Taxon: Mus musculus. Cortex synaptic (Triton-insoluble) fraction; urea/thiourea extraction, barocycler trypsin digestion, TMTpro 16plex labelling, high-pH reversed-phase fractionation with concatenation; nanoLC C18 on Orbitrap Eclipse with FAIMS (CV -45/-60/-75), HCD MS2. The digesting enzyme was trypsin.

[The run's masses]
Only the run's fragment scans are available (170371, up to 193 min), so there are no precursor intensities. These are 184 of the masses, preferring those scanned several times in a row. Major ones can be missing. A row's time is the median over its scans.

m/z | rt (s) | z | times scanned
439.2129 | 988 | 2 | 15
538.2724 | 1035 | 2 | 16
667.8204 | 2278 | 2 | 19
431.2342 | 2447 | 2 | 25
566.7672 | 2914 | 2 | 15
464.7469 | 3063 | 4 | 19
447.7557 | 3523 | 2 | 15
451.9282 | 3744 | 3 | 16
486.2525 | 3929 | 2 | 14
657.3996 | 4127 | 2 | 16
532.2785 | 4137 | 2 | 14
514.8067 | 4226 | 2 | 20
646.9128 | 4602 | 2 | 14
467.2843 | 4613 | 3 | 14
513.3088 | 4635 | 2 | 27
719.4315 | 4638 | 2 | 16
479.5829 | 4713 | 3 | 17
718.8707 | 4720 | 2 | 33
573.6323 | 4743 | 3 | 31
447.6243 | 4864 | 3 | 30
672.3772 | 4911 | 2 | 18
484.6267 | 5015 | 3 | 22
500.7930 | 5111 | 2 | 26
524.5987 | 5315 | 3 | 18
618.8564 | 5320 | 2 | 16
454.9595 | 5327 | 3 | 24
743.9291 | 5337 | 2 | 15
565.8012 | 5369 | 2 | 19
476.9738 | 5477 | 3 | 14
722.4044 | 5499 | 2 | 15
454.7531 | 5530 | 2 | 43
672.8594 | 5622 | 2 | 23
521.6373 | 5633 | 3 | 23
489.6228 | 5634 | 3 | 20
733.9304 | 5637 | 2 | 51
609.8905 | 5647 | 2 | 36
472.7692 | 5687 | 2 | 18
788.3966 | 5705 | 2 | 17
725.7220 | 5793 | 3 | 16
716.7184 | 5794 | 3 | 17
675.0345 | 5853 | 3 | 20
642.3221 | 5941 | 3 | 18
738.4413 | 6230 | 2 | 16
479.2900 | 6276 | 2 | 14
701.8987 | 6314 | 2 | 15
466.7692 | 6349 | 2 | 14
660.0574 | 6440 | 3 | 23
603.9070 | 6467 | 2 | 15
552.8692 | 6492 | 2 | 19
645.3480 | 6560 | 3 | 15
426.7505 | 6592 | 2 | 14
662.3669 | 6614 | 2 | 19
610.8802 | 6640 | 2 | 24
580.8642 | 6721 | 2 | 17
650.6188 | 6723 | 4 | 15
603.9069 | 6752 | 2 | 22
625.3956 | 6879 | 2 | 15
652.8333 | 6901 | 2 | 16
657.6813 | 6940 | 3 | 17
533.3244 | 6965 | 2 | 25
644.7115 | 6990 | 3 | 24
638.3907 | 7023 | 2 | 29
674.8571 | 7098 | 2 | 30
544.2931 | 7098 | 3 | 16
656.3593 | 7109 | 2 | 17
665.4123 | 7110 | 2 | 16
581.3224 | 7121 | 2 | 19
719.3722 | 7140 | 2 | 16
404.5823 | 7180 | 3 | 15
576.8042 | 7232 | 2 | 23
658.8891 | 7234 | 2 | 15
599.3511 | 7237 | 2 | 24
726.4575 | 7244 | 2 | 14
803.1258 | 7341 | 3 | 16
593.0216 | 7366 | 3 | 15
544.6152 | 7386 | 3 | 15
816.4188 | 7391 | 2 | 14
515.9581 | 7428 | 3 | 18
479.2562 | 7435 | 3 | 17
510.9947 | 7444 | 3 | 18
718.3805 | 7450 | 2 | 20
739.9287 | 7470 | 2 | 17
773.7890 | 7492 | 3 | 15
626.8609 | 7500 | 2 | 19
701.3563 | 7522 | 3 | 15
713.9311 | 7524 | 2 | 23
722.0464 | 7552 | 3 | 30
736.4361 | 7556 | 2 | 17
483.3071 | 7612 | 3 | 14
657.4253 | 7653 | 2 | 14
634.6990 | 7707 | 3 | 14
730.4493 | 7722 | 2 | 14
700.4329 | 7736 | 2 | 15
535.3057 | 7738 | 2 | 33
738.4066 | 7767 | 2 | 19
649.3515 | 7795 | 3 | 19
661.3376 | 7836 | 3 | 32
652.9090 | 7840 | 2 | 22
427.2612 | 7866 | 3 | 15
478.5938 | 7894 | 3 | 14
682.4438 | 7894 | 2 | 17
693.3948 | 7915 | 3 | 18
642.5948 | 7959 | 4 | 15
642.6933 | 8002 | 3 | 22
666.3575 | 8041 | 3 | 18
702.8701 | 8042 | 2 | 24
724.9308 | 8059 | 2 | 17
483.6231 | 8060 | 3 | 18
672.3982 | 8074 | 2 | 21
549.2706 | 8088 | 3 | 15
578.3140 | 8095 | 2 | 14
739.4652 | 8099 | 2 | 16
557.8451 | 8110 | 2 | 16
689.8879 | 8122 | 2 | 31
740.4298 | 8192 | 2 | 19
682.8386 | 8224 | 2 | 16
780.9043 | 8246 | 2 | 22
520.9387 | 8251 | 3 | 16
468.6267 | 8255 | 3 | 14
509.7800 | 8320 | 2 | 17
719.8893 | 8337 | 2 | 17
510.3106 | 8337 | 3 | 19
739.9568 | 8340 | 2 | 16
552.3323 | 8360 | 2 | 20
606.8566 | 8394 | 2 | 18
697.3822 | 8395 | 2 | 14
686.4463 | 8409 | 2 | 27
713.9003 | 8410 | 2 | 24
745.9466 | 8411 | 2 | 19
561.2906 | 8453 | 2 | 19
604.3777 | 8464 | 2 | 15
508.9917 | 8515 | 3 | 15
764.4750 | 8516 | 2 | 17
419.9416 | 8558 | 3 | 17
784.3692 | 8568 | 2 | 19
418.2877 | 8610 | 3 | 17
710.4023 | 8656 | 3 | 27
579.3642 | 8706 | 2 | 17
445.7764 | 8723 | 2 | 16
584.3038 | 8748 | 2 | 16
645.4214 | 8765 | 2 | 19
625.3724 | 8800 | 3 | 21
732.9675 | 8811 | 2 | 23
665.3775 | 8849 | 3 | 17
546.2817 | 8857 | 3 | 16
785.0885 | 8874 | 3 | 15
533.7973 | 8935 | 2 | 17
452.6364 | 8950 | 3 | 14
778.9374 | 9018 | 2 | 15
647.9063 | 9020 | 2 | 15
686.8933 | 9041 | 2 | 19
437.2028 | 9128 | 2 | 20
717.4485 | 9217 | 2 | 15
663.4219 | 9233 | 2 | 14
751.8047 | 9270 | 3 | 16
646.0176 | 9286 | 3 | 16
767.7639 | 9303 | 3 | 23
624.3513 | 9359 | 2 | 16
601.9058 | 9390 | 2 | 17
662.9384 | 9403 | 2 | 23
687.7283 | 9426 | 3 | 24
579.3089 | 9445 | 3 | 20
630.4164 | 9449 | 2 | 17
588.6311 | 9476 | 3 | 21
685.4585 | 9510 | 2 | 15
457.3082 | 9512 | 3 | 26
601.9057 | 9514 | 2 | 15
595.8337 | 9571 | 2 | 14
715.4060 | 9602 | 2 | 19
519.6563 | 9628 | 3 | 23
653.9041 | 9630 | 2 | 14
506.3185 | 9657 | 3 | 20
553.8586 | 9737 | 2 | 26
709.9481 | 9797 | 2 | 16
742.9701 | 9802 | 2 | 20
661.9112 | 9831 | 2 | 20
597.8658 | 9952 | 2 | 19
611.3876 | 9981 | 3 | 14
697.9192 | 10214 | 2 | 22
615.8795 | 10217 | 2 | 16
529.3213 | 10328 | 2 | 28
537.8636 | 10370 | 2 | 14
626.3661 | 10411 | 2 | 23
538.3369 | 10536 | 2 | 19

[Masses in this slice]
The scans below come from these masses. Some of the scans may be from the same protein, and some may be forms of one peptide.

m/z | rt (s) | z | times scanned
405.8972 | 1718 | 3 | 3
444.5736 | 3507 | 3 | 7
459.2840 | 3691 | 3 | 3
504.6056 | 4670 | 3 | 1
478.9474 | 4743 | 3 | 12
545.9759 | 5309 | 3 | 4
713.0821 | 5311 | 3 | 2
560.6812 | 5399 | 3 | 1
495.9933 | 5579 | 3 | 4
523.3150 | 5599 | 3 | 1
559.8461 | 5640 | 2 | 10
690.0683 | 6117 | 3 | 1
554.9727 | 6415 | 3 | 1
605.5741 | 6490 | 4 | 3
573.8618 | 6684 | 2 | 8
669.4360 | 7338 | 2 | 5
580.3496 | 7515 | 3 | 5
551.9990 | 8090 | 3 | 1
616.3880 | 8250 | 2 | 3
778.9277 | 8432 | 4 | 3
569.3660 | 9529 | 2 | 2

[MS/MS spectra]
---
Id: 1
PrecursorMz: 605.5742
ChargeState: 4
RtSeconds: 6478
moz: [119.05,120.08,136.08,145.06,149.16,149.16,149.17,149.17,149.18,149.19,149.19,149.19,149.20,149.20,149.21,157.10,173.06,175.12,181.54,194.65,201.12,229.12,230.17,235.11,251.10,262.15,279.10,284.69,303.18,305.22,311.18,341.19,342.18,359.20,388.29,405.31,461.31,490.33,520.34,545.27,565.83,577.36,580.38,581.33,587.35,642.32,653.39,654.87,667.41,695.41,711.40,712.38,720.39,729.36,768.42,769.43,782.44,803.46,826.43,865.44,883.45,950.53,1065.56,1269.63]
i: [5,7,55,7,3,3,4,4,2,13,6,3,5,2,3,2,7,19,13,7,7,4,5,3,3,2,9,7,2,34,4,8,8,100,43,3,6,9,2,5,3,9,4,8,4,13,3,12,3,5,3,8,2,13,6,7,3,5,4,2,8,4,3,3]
Assignment: DGK[TMTpro]YDLDFK[TMTpro]SPADPSR (confidence 99%)
Fragment matches:
| m/z | ion |
|---|---|
| 175.12 | y1+ |
| 262.15 | y2+ |
| 359.20 | y3+ |
| 545.27 | y5+ |
| 642.32 | y6+ |
| 729.36 | y7+ |
| 581.33 | y8++ |
| 654.87 | y9++ |
| 712.38 | y10++ |
| 826.43 | y12++ |
| 173.06 | b2+ |
| 303.18 | b3++ |
| 768.42 | b4+ |
| 883.45 | b5+ |
| 341.19 | y3-H2O+ |
| 342.18 | y3-NH3+ |
| 587.35 | b3-H2O+ |
| 865.44 | b5-H2O+ |
| 145.06 | a2+ |
| 577.36 | a3+ |
| 201.12 | DL-CO internal |
| 229.12 | DL internal |
| 251.10 | YD-CO internal |
| 279.10 | YD internal |
| 490.33 | GK[TMTpro] internal |
| 520.34 | K[TMTpro]S internal |
| 580.38 | FK[TMTpro] internal |
| 653.39 | GK[TMTpro]Y internal |
| 667.41 | FK[TMTpro]S internal |
| 695.41 | DFK[TMTpro] internal |
| 711.40 | K[TMTpro]YD internal |
| 782.44 | DFK[TMTpro]S internal |
| 120.08 | immonium F |
| 136.08 | immonium Y |
| 305.22 | whole tag |

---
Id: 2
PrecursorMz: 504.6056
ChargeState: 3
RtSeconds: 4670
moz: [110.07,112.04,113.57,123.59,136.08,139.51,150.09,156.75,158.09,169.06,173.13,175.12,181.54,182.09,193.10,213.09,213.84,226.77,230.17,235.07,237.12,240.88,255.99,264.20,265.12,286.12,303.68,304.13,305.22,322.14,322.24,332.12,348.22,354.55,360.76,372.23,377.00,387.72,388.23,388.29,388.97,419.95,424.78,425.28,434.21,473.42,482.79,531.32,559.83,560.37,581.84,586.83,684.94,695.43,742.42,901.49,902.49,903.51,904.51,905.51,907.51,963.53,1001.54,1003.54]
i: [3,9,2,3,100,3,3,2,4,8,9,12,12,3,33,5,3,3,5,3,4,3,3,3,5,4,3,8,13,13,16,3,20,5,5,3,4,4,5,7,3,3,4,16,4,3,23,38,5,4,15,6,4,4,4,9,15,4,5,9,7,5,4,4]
Assignment: [Acetyl]-SGYTPDEK[TMTpro]LR (confidence 99%)
Fragment matches:
| m/z | ion |
|---|---|
| 175.12 | y1+ |
| 360.76 | y3++ |
| 425.28 | y4++ |
| 482.79 | y5++ |
| 531.32 | y6++ |
| 581.84 | y7++ |
| 158.09 | y1-NH3+ |
| 169.06 | b2-H2O+ |
| 332.12 | b3-H2O+ |
| 322.14 | a3+ |
| 213.09 | PD internal |
| 237.12 | YT-CO internal |
| 265.12 | YT internal |
| 136.08 | immonium Y |
| 305.22 | whole tag |

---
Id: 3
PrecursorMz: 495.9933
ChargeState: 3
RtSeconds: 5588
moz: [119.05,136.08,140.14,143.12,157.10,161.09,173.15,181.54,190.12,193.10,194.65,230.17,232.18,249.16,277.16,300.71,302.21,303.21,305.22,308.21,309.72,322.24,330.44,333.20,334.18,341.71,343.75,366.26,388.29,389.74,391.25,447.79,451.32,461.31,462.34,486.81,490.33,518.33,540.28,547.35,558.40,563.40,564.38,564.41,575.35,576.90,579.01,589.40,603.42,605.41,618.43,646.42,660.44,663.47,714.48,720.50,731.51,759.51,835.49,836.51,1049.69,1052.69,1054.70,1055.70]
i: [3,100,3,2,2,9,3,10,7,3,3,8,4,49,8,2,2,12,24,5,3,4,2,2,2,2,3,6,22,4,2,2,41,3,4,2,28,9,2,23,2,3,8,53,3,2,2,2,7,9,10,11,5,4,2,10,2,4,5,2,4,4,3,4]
Assignment: YLGK[TMTpro]GVLK[TMTpro] (confidence 99%)
Fragment matches:
| m/z | ion |
|---|---|
| 451.32 | y1+ |
| 564.41 | y2+ |
| 663.47 | y3+ |
| 720.50 | y4+ |
| 576.90 | y5++ |
| 605.41 | y6++ |
| 277.16 | b2+ |
| 334.18 | b3+ |
| 518.33 | b7++ |
| 249.16 | a2+ |
| 157.10 | GV internal |
| 462.34 | GK[TMTpro]-CO internal |
| 490.33 | GK[TMTpro] internal |
| 547.35 | GK[TMTpro]G internal |
| 589.40 | K[TMTpro]GV internal |
| 603.42 | LGK[TMTpro] internal |
| 646.42 | GK[TMTpro]GV internal |
| 660.44 | LGK[TMTpro]G internal |
| 136.08 | immonium Y |
| 305.22 | whole tag |

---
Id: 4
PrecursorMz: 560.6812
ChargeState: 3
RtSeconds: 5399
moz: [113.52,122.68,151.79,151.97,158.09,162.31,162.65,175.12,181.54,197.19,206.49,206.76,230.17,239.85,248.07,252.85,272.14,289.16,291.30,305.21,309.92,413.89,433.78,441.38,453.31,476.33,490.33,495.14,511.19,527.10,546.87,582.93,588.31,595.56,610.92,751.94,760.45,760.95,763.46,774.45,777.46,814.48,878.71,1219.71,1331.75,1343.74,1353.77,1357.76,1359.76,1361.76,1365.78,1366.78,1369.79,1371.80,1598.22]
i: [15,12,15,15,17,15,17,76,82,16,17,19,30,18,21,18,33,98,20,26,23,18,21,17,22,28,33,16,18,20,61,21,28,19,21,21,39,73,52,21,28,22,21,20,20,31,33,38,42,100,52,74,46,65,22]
Assignment: [TMTpro]-EK[TMTpro]LLVAENR (confidence 98%)
Fragment matches:
| m/z | ion |
|---|---|
| 175.12 | y1+ |
| 289.16 | y2+ |
| 588.31 | y5+ |
| 814.48 | y7+ |
| 433.78 | b2++ |
| 490.33 | b3++ |
| 546.87 | b4++ |
| 158.09 | y1-NH3+ |
| 272.14 | y2-NH3+ |
| 305.21 | whole tag |

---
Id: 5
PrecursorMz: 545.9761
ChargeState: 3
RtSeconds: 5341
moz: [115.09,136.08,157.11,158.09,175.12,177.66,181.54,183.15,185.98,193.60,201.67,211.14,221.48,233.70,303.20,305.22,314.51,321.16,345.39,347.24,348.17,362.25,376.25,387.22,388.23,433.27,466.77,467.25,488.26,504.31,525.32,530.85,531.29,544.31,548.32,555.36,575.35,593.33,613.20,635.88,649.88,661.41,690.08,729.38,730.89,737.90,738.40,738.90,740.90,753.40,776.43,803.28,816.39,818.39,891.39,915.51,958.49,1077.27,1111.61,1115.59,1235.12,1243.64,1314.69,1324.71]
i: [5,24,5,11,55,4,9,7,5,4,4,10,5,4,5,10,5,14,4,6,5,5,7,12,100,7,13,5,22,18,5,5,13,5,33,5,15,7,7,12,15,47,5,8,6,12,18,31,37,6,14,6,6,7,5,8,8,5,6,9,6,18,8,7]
Assignment: [TMTpro]-AGAAERDLPLYR (confidence 99%)
Fragment matches:
| m/z | ion |
|---|---|
| 175.12 | y1+ |
| 548.32 | y4+ |
| 661.41 | y5+ |
| 776.43 | y6+ |
| 466.77 | y7++ |
| 531.29 | y8++ |
| 376.25 | b1+ |
| 433.27 | b2+ |
| 504.31 | b3+ |
| 575.35 | b4+ |
| 488.26 | b7++ |
| 593.33 | b9++ |
| 649.88 | b10++ |
| 157.11 | y1-H2O+ |
| 158.09 | y1-NH3+ |
| 321.16 | y2-NH3+ |
| 915.51 | y7-NH3+ |
| 1115.59 | y9-NH3+ |
| 1243.64 | y11-NH3+ |
| 958.49 | b7-NH3+ |
| 183.15 | LP-CO internal |
| 211.14 | LP internal |
| 136.08 | immonium Y |
| 305.22 | whole tag |

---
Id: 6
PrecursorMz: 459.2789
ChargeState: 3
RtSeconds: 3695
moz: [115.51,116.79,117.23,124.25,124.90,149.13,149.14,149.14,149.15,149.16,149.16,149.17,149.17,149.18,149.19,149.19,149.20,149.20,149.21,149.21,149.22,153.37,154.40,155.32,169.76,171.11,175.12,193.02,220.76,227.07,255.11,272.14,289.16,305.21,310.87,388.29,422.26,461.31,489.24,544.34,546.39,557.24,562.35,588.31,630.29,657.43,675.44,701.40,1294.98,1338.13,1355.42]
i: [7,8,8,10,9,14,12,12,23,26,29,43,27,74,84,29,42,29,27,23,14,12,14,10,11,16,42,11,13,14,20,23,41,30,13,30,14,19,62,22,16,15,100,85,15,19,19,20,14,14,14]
Against scan 4, the neutral mass is about 304.21 Da lighter. The peaks in common include that scan's y1+, y2+ and y5+.
Assignment: EK[TMTpro]LLVAENR (confidence 99%)
Fragment matches:
| m/z | ion |
|---|---|
| 175.12 | y1+ |
| 289.16 | y2+ |
| 489.24 | y4+ |
| 588.31 | y5+ |
| 701.40 | y6+ |
| 562.35 | b2+ |
| 675.44 | b3+ |
| 544.34 | b7++ |
| 272.14 | y2-NH3+ |
| 657.43 | b3-H2O+ |
| 305.21 | whole tag |

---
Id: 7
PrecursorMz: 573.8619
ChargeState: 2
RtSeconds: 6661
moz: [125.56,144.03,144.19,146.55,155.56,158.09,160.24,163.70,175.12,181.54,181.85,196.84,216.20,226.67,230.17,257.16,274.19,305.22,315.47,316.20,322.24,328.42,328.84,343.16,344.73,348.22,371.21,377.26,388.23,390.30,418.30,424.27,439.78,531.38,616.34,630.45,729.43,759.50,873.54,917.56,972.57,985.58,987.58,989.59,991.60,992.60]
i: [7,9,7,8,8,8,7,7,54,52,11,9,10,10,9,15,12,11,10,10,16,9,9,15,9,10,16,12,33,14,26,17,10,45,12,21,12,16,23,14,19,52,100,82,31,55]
Assignment: [TMTpro]-LLVENVR (confidence 99%)
Fragment matches:
| m/z | ion |
|---|---|
| 175.12 | y1+ |
| 274.19 | y2+ |
| 388.23 | y3+ |
| 616.34 | y5+ |
| 729.43 | y6+ |
| 418.30 | b1+ |
| 531.38 | b2+ |
| 630.45 | b3+ |
| 759.50 | b4+ |
| 873.54 | b5+ |
| 158.09 | y1-NH3+ |
| 257.16 | y2-NH3+ |
| 371.21 | y3-NH3+ |
| 390.30 | a1+ |
| 343.16 | VEN internal |
| 305.22 | whole tag |

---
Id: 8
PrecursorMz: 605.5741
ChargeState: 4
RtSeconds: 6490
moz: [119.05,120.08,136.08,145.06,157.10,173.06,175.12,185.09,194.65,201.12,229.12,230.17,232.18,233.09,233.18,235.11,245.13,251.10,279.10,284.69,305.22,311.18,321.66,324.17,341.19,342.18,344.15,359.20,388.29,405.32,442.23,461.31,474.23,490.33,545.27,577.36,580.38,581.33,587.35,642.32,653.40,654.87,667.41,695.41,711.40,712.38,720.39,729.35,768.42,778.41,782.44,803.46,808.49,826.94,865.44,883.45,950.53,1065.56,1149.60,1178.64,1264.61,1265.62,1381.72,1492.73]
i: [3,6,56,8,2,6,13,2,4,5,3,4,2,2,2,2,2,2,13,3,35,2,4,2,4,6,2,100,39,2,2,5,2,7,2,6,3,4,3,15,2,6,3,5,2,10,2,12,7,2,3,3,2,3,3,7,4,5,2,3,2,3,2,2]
Same precursor as scan 1 and at about the same time. Shared peaks include scan 1's y1+, y3+, y5+, y6+, y7+, y8++, y9++ and y10++.
Assignment: DGK[TMTpro]YDLDFK[TMTpro]SPADPSR (confidence 99%)
Fragment matches:
| m/z | ion |
|---|---|
| 175.12 | y1+ |
| 359.20 | y3+ |
| 474.23 | y4+ |
| 545.27 | y5+ |
| 642.32 | y6+ |
| 321.66 | y6++ |
| 729.35 | y7+ |
| 581.33 | y8++ |
| 654.87 | y9++ |
| 712.38 | y10++ |
| 173.06 | b2+ |
| 768.42 | b4+ |
| 883.45 | b5+ |
| 442.23 | b5++ |
| 245.13 | y2-NH3+ |
| 341.19 | y3-H2O+ |
| 342.18 | y3-NH3+ |
| 587.35 | b3-H2O+ |
| 865.44 | b5-H2O+ |
| 145.06 | a2+ |
| 577.36 | a3+ |
| 157.10 | SP-CO internal |
| 185.09 | SP internal |
| 201.12 | DL-CO internal |
| 229.12 | DL internal |
| 251.10 | YD-CO internal |
| 279.10 | YD internal |
| 344.15 | DLD internal |
| 490.33 | GK[TMTpro] internal |
| 580.38 | FK[TMTpro] internal |
| 653.40 | GK[TMTpro]Y internal |
| 667.41 | FK[TMTpro]S internal |
| 695.41 | DFK[TMTpro] internal |
| 711.40 | K[TMTpro]YD internal |
| 782.44 | DFK[TMTpro]S internal |
| 808.49 | LDFK[TMTpro] internal |
| 120.08 | immonium F |
| 136.08 | immonium Y |
| 305.22 | whole tag |

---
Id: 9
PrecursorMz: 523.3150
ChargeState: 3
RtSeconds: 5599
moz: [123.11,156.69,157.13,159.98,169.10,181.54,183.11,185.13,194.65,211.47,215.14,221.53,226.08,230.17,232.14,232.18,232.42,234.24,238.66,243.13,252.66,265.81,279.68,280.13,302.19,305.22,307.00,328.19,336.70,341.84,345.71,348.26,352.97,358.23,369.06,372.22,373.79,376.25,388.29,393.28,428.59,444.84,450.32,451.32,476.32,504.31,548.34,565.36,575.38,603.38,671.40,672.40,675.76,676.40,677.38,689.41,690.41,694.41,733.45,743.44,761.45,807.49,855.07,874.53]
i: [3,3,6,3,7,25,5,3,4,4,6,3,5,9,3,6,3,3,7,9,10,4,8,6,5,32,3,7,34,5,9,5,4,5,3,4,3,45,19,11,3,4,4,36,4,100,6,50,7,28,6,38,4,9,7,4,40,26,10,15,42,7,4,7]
Assignment: [TMTpro]-AQVSALENK[TMTpro] (confidence 99%)
Fragment matches:
| m/z | ion |
|---|---|
| 451.32 | y1+ |
| 565.36 | y2+ |
| 694.41 | y3+ |
| 807.49 | y4+ |
| 376.25 | b1+ |
| 504.31 | b2+ |
| 603.38 | b3+ |
| 690.41 | b4+ |
| 761.45 | b5+ |
| 874.53 | b6+ |
| 548.34 | y2-NH3+ |
| 676.40 | y3-H2O+ |
| 677.38 | y3-NH3+ |
| 672.40 | b4-H2O+ |
| 743.44 | b5-H2O+ |
| 348.26 | a1+ |
| 476.32 | a2+ |
| 575.38 | a3+ |
| 733.45 | a5+ |
| 157.13 | AL-CO internal |
| 185.13 | AL internal |
| 215.14 | LE-CO internal |
| 243.13 | LE internal |
| 305.22 | whole tag |

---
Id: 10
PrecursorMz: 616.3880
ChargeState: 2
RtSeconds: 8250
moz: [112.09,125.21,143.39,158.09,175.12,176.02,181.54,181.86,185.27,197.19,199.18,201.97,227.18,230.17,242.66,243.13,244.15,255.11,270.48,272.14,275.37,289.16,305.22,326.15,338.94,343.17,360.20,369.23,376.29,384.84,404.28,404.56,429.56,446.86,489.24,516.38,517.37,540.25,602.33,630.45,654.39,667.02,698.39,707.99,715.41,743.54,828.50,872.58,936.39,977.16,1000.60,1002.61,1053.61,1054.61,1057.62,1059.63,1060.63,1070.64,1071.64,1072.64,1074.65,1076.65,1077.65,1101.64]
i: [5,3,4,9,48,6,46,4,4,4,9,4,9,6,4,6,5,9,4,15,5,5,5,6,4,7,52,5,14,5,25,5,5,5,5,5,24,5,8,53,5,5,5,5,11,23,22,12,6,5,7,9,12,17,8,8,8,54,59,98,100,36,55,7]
Assignment: [TMTpro]-VLLLEANR (confidence 99%)
Fragment matches:
| m/z | ion |
|---|---|
| 175.12 | y1+ |
| 289.16 | y2+ |
| 360.20 | y3+ |
| 489.24 | y4+ |
| 602.33 | y5+ |
| 715.41 | y6+ |
| 828.50 | y7+ |
| 404.28 | b1+ |
| 517.37 | b2+ |
| 630.45 | b3+ |
| 743.54 | b4+ |
| 872.58 | b5+ |
| 158.09 | y1-NH3+ |
| 272.14 | y2-NH3+ |
| 343.17 | y3-NH3+ |
| 698.39 | y6-NH3+ |
| 376.29 | a1+ |
| 112.09 | immonium R-NH3 |
| 305.22 | whole tag |

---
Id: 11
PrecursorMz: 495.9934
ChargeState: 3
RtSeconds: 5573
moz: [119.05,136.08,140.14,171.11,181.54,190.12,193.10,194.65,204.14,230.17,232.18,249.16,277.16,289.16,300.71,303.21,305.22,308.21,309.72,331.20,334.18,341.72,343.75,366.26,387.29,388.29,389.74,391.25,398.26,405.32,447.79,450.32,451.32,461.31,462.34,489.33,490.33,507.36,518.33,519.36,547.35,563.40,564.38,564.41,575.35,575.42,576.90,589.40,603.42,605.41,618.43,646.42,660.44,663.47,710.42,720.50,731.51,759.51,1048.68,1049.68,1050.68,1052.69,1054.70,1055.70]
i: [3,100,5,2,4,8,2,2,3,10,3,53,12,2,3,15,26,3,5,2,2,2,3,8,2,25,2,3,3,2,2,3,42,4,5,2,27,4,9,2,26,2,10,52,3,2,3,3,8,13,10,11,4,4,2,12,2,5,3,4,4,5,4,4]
The same precursor as scan 3 and at about the same time. Recurring here: that scan's b3+, b7++, y1+, y2+, y3+, y4+, y5++ and y6++.
Assignment: YLGK[TMTpro]GVLK[TMTpro] (confidence 99%)
Fragment matches:
| m/z | ion |
|---|---|
| 451.32 | y1+ |
| 564.41 | y2+ |
| 663.47 | y3+ |
| 720.50 | y4+ |
| 576.90 | y5++ |
| 605.41 | y6++ |
| 277.16 | b2+ |
| 334.18 | b3+ |
| 518.33 | b7++ |
| 249.16 | a2+ |
| 171.11 | LG internal |
| 462.34 | GK[TMTpro]-CO internal |
| 490.33 | GK[TMTpro] internal |
| 547.35 | GK[TMTpro]G internal |
| 589.40 | K[TMTpro]GV internal |
| 603.42 | LGK[TMTpro] internal |
| 646.42 | GK[TMTpro]GV internal |
| 660.44 | LGK[TMTpro]G internal |
| 136.08 | immonium Y |
| 305.22 | whole tag |

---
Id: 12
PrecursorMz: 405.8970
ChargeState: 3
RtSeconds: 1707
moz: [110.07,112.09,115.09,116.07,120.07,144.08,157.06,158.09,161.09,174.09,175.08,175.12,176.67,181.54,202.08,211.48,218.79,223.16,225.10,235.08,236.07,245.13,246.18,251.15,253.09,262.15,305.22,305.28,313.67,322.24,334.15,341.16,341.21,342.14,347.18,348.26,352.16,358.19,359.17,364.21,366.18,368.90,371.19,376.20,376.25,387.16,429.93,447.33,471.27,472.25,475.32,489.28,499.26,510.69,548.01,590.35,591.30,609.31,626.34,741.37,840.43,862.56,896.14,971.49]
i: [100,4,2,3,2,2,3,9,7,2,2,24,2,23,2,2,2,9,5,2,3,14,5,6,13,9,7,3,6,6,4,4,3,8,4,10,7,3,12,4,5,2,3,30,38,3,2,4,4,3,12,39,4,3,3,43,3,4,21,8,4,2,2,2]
Assignment: [TMTpro]-AVDHINSR (confidence 99%)
Fragment matches:
| m/z | ion |
|---|---|
| 175.12 | y1+ |
| 262.15 | y2+ |
| 376.20 | y3+ |
| 489.28 | y4+ |
| 626.34 | y5+ |
| 313.67 | y5++ |
| 741.37 | y6+ |
| 371.19 | y6++ |
| 840.43 | y7+ |
| 376.25 | b1+ |
| 475.32 | b2+ |
| 590.35 | b3+ |
| 364.21 | b4++ |
| 158.09 | y1-NH3+ |
| 245.13 | y2-NH3+ |
| 358.19 | y3-H2O+ |
| 359.17 | y3-NH3+ |
| 471.27 | y4-H2O+ |
| 472.25 | y4-NH3+ |
| 609.31 | y5-NH3+ |
| 348.26 | a1+ |
| 447.33 | a2+ |
| 174.09 | NS-CO internal |
| 202.08 | NS internal |
| 223.16 | HI-CO internal |
| 225.10 | DH-CO internal |
| 251.15 | HI internal |
| 253.09 | DH internal |
| 352.16 | VDH internal |
| 366.18 | DHI internal |
| 110.07 | immonium H |
| 112.09 | immonium R-NH3 |
| 305.22 | whole tag |

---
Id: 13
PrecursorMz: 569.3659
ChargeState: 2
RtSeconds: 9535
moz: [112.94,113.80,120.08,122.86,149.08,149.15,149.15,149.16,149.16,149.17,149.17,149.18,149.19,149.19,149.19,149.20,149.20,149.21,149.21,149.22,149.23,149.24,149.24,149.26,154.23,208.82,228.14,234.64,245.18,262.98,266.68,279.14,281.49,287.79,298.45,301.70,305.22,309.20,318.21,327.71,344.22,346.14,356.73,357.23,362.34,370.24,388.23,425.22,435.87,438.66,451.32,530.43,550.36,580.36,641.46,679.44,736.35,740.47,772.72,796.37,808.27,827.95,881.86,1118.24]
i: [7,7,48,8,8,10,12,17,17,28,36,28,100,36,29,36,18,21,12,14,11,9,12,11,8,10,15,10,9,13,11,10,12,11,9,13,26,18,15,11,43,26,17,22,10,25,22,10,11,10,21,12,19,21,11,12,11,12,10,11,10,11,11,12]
Assignment: unassigned

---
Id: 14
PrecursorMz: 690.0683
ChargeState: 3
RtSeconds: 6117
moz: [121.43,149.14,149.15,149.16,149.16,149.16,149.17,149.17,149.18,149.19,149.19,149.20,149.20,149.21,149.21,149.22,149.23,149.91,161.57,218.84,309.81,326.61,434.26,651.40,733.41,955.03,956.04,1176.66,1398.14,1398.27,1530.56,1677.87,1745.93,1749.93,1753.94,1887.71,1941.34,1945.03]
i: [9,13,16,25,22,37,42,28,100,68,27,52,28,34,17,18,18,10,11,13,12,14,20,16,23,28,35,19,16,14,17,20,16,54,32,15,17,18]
Assignment: [TMTpro]-ELADNRLTTVAEK[TMTpro] (confidence 90%)
Fragment matches:
| m/z | ion |
|---|---|
| 651.40 | y3+ |
| 434.26 | b1+ |
| 733.41 | b4+ |

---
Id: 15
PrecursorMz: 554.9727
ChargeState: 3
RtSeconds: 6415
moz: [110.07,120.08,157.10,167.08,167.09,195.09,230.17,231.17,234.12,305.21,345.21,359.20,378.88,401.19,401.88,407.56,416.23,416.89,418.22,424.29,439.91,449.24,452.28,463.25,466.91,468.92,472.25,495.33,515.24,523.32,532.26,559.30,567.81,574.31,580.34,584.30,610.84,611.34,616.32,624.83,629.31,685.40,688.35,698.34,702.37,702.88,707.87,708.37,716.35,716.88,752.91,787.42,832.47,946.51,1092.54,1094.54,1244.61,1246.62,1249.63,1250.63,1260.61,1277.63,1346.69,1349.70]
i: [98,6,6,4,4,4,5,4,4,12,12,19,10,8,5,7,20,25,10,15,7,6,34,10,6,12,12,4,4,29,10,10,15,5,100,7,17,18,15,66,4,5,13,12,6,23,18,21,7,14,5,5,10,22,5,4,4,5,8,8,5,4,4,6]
Assignment: [TMTpro]-FAGHNFRNPSVL (confidence 99%)
Fragment matches:
| m/z | ion |
|---|---|
| 231.17 | y2+ |
| 685.40 | y6+ |
| 832.47 | y7+ |
| 946.51 | y8+ |
| 452.28 | b1+ |
| 523.32 | b2+ |
| 580.34 | b3+ |
| 359.20 | b4++ |
| 416.23 | b5++ |
| 567.81 | b7++ |
| 624.83 | b8++ |
| 716.88 | b10++ |
| 559.30 | b7-NH3++ |
| 616.32 | b8-NH3++ |
| 707.87 | b10-H2O++ |
| 424.29 | a1+ |
| 495.33 | a2+ |
| 167.09 | GH-CO internal |
| 195.09 | GH internal |
| 418.22 | NFR internal |
| 532.26 | NFRN internal |
| 110.07 | immonium H |
| 120.08 | immonium F |
| 305.21 | whole tag |
| 708.37 | b10-H2O++ isotope |

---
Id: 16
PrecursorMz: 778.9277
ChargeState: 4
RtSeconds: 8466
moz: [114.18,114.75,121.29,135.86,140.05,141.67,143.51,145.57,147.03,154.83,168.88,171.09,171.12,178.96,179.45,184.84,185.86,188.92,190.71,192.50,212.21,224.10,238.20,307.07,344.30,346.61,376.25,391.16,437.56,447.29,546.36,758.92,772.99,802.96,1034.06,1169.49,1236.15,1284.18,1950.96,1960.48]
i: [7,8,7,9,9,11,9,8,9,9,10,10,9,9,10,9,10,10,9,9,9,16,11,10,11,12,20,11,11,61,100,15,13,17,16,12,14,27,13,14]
Assignment: [TMTpro]-AAVPSGASTGIYEALELRDGDK[TMTpro]QR (confidence 60%); anything else (confidence 40%)
Fragment matches:
| m/z | ion |
|---|---|
| 802.96 | y11++ |
| 1034.06 | y15++ |
| 1284.18 | y21++ |
| 376.25 | b1+ |
| 447.29 | b2+ |
| 546.36 | b3+ |

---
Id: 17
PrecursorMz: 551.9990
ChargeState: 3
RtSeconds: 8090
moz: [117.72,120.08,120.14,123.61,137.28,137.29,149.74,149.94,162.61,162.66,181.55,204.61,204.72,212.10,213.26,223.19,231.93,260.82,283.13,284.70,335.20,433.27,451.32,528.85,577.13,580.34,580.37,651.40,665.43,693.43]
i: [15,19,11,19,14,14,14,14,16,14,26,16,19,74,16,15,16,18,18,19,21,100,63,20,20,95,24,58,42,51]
Assignment: [TMTpro]-QFIPNVAEK[TMTpro] (confidence 99%)
Fragment matches:
| m/z | ion |
|---|---|
| 451.32 | y1+ |
| 651.40 | y3+ |
| 433.27 | b1+ |
| 580.34 | b2+ |
| 693.43 | b3+ |
| 665.43 | a3+ |
| 212.10 | PN internal |
| 120.08 | immonium F |

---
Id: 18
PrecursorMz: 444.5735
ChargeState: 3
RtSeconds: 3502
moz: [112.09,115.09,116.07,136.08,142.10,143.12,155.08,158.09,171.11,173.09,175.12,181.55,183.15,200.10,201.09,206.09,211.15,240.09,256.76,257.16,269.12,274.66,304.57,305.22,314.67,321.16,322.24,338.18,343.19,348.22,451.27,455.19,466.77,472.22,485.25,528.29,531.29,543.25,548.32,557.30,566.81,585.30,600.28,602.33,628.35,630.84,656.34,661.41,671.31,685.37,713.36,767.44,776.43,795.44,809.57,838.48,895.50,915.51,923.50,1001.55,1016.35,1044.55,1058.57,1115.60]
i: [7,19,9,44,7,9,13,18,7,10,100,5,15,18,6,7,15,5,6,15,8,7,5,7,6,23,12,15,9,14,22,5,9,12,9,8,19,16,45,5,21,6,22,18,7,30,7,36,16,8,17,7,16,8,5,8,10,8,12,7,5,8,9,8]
Compared with scan 5, this peptide measures about 304.21 Da lighter. The peaks in common include scan 5's y1+, y4+, y5+, y6+, y7++ and y8++. Moved by the same mass: scan 5's b3+ to 200.10.
Assignment: AGAAERDLPLYR (confidence 99%)
Fragment matches:
| m/z | ion |
|---|---|
| 175.12 | y1+ |
| 338.18 | y2+ |
| 451.27 | y3+ |
| 548.32 | y4+ |
| 274.66 | y4++ |
| 661.41 | y5+ |
| 776.43 | y6+ |
| 466.77 | y7++ |
| 531.29 | y8++ |
| 566.81 | y9++ |
| 602.33 | y10++ |
| 630.84 | y11++ |
| 200.10 | b3+ |
| 671.31 | b7+ |
| 158.09 | y1-NH3+ |
| 321.16 | y2-NH3+ |
| 915.51 | y7-NH3+ |
| 1044.55 | y8-NH3+ |
| 1115.60 | y9-NH3+ |
| 173.09 | AE-CO internal |
| 183.15 | LP-CO internal |
| 201.09 | AE internal |
| 211.15 | LP internal |
| 472.22 | AERD internal |
| 112.09 | immonium R-NH3 |
| 136.08 | immonium Y |

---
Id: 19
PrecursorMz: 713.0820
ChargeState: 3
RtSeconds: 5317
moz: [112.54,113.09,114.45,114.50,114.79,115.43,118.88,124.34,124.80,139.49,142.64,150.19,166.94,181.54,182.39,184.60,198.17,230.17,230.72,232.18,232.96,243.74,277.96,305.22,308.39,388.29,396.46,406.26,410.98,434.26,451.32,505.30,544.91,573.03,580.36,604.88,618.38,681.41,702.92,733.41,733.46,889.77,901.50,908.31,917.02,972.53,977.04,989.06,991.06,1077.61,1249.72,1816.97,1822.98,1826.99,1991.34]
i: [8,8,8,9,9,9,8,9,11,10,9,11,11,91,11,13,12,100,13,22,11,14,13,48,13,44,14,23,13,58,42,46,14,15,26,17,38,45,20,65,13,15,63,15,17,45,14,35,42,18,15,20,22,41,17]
Assignment: [TMTpro]-EAIDK[TMTpro]AGYTEK[TMTpro] (confidence 99%)
Fragment matches:
| m/z | ion |
|---|---|
| 451.32 | y1+ |
| 580.36 | y2+ |
| 681.41 | y3+ |
| 901.50 | y5+ |
| 972.53 | y6+ |
| 702.92 | y7++ |
| 434.26 | b1+ |
| 505.30 | b2+ |
| 618.38 | b3+ |
| 733.41 | b4+ |
| 406.26 | a1+ |
| 305.22 | whole tag |

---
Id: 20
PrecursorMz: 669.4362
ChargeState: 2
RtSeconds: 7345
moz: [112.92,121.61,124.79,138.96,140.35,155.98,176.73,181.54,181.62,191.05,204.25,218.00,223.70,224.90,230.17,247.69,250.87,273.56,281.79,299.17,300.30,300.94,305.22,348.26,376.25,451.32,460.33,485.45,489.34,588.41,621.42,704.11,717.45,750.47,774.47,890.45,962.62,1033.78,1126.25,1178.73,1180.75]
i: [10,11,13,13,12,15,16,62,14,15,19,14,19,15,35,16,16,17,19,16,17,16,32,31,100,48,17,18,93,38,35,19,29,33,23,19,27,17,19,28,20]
Assignment: [TMTpro]-ALVEGIK[TMTpro] (confidence 98%)
Fragment matches:
| m/z | ion |
|---|---|
| 451.32 | y1+ |
| 621.42 | y3+ |
| 750.47 | y4+ |
| 962.62 | y6+ |
| 376.25 | b1+ |
| 489.34 | b2+ |
| 588.41 | b3+ |
| 717.45 | b4+ |
| 774.47 | b5+ |
| 348.26 | a1+ |
| 305.22 | whole tag |

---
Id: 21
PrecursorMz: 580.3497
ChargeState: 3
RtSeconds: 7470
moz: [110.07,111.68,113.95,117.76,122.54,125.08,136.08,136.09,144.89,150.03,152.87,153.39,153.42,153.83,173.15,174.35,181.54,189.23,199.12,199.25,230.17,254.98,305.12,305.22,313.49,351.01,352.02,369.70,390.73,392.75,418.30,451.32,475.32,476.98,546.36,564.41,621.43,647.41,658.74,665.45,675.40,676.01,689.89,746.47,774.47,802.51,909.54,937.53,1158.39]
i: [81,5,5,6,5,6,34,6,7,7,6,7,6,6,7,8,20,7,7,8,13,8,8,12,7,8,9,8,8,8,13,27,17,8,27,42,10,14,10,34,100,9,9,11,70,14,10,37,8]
Assignment: [TMTpro]-LGAEVYHTLK[TMTpro] (confidence 99%)
Fragment matches:
| m/z | ion |
|---|---|
| 451.32 | y1+ |
| 564.41 | y2+ |
| 665.45 | y3+ |
| 802.51 | y4+ |
| 418.30 | b1+ |
| 475.32 | b2+ |
| 546.36 | b3+ |
| 675.40 | b4+ |
| 774.47 | b5+ |
| 937.53 | b6+ |
| 392.75 | y4-H2O++ |
| 647.41 | a4+ |
| 746.47 | a5+ |
| 909.54 | a6+ |
| 110.07 | immonium H |
| 136.08 | immonium Y |
| 305.22 | whole tag |

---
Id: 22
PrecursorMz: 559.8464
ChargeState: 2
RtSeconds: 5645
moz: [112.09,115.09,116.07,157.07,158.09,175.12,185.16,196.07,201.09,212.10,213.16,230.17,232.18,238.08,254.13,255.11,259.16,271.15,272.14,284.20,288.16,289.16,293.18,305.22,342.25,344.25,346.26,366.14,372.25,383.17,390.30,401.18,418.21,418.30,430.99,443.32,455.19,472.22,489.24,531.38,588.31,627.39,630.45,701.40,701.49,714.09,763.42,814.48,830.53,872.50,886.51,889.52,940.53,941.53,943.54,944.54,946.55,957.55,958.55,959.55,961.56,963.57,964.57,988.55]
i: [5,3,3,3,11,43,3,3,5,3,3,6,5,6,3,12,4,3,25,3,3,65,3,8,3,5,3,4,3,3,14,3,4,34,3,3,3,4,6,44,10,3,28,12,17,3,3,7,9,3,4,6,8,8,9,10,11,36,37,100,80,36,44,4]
Compared with scan 6, this peptide measures about 257.14 Da lighter. Recurring here: scan 6's y1+, y2+, y4+, y5+ and y6+. Shifted by that mass: that scan's b3+ to 418.30 (b1+ here).
Assignment: [TMTpro]-LLVAENR (confidence 80%); [TMTpro]-ILVAENR (confidence 20%)
I/L variants: identical fragment masses.
Fragment matches, assuming the first:
| m/z | ion |
|---|---|
| 175.12 | y1+ |
| 289.16 | y2+ |
| 418.21 | y3+ |
| 489.24 | y4+ |
| 588.31 | y5+ |
| 701.40 | y6+ |
| 418.30 | b1+ |
| 531.38 | b2+ |
| 630.45 | b3+ |
| 701.49 | b4+ |
| 830.53 | b5+ |
| 158.09 | y1-NH3+ |
| 271.15 | y2-H2O+ |
| 272.14 | y2-NH3+ |
| 401.18 | y3-NH3+ |
| 472.22 | y4-NH3+ |
| 390.30 | a1+ |
| 284.20 | LVA internal |
| 112.09 | immonium R-NH3 |
| 305.22 | whole tag |

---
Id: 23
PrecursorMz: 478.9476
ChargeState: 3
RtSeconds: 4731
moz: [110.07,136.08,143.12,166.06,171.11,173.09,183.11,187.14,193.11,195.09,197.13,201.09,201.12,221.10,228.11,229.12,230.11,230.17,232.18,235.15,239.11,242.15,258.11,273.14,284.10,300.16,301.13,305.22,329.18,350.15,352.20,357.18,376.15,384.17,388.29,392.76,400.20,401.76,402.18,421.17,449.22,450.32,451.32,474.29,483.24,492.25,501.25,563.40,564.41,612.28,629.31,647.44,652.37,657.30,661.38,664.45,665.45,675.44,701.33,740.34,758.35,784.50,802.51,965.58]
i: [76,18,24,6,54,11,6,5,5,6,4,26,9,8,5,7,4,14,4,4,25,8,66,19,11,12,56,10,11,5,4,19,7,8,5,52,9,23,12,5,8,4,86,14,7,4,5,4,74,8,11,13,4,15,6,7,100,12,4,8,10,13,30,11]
Against scan 21, this peptide measures about 304.21 Da lighter. The peaks in common include scan 21's y1+, y2+, y3+ and y4+. Moved by the same mass: that scan's b2+ to 171.11, b3+ to 242.15.
Assignment: LGAEVYHTLK[TMTpro] (confidence 99%)
Fragment matches:
| m/z | ion |
|---|---|
| 451.32 | y1+ |
| 564.41 | y2+ |
| 665.45 | y3+ |
| 802.51 | y4+ |
| 401.76 | y4++ |
| 965.58 | y5+ |
| 661.38 | y9++ |
| 171.11 | b2+ |
| 242.15 | b3+ |
| 647.44 | y3-H2O+ |
| 784.50 | y4-H2O+ |
| 392.76 | y4-H2O++ |
| 474.29 | y5-H2O++ |
| 652.37 | y9-H2O++ |
| 143.12 | a2+ |
| 173.09 | AE-CO internal |
| 201.09 | AE internal |
| 201.12 | EV-CO internal |
| 221.10 | HT-H2O internal |
| 229.12 | EV internal |
| 239.11 | HT internal |
| 258.11 | GAE internal |
| 273.14 | YH-CO internal |
| 300.16 | AEV internal |
| 301.13 | YH internal |
| 352.20 | HTL internal |
| 357.18 | GAEV internal |
| 384.17 | YHT-H2O internal |
| 400.20 | VYH internal |
| 402.18 | YHT internal |
| 501.25 | VYHT internal |
| 110.07 | immonium H |
| 136.08 | immonium Y |
| 305.22 | whole tag |

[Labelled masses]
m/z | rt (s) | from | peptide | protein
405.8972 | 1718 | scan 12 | [TMTpro]-AVDHINSR | Eno2
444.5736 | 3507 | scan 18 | AGAAERDLPLYR | Eno2
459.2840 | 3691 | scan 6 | EK[TMTpro]LLVAENR | Clip2
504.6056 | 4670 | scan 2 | [Acetyl]-SGYTPDEK[TMTpro]LR | Ndufb6
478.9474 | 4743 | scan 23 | LGAEVYHTLK[TMTpro] | Eno2
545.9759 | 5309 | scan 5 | [TMTpro]-AGAAERDLPLYR | Eno2
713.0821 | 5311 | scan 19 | [TMTpro]-EAIDK[TMTpro]AGYTEK[TMTpro] | Eno2
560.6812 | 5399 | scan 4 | [TMTpro]-EK[TMTpro]LLVAENR | Clip2
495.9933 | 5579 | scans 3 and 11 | YLGK[TMTpro]GVLK[TMTpro] | Eno2 (or a close relative)
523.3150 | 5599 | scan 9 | [TMTpro]-AQVSALENK[TMTpro] | Clip2
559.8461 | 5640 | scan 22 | [TMTpro]-LLVAENR (I or L uncertain) | Clip2 (or a close relative)
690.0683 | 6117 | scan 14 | [TMTpro]-ELADNRLTTVAEK[TMTpro] | Clip2
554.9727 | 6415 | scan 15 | [TMTpro]-FAGHNFRNPSVL | Eno2
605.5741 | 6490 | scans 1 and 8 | DGK[TMTpro]YDLDFK[TMTpro]SPADPSR | Eno2
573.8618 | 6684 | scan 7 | [TMTpro]-LLVENVR | Clip2
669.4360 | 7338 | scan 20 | [TMTpro]-ALVEGIK[TMTpro] | Clip2
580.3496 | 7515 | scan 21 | [TMTpro]-LGAEVYHTLK[TMTpro] | Eno2
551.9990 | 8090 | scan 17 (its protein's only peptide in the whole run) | [TMTpro]-QFIPNVAEK[TMTpro] | Shh (rests on one peptide)
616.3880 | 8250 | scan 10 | [TMTpro]-VLLLEANR | Clip2
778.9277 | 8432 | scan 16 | [TMTpro]-AAVPSGASTGIYEALELRDGDK[TMTpro]QR (uncertain) | Eno2, if the peptide is right
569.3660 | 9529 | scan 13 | unknown | -

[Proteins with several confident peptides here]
- Scans 1, 3, 5, 8, 11, 12, 15, 18, 19, 21 and 23: 7 peptides of Gamma-enolase (Eno2, P17183). These scans cover residues 57-72, 121-132, 184-193, 229-239, 254-269 and 423-434 of its 434 residues. 1 of the peptides could also come from a close relative. Scan 16 may belong here too.
- Scans 4, 6, 7, 9, 10, 14, 20 and 22: 7 peptides of CAP-Gly domain-containing linker protein 2 (Clip2, Q9Z0H8). These scans cover residues 420-426, 491-503, 652-658, 786-794, 852-860 and 915-922 of its 1047 residues. 1 of the peptides could also come from a close relative.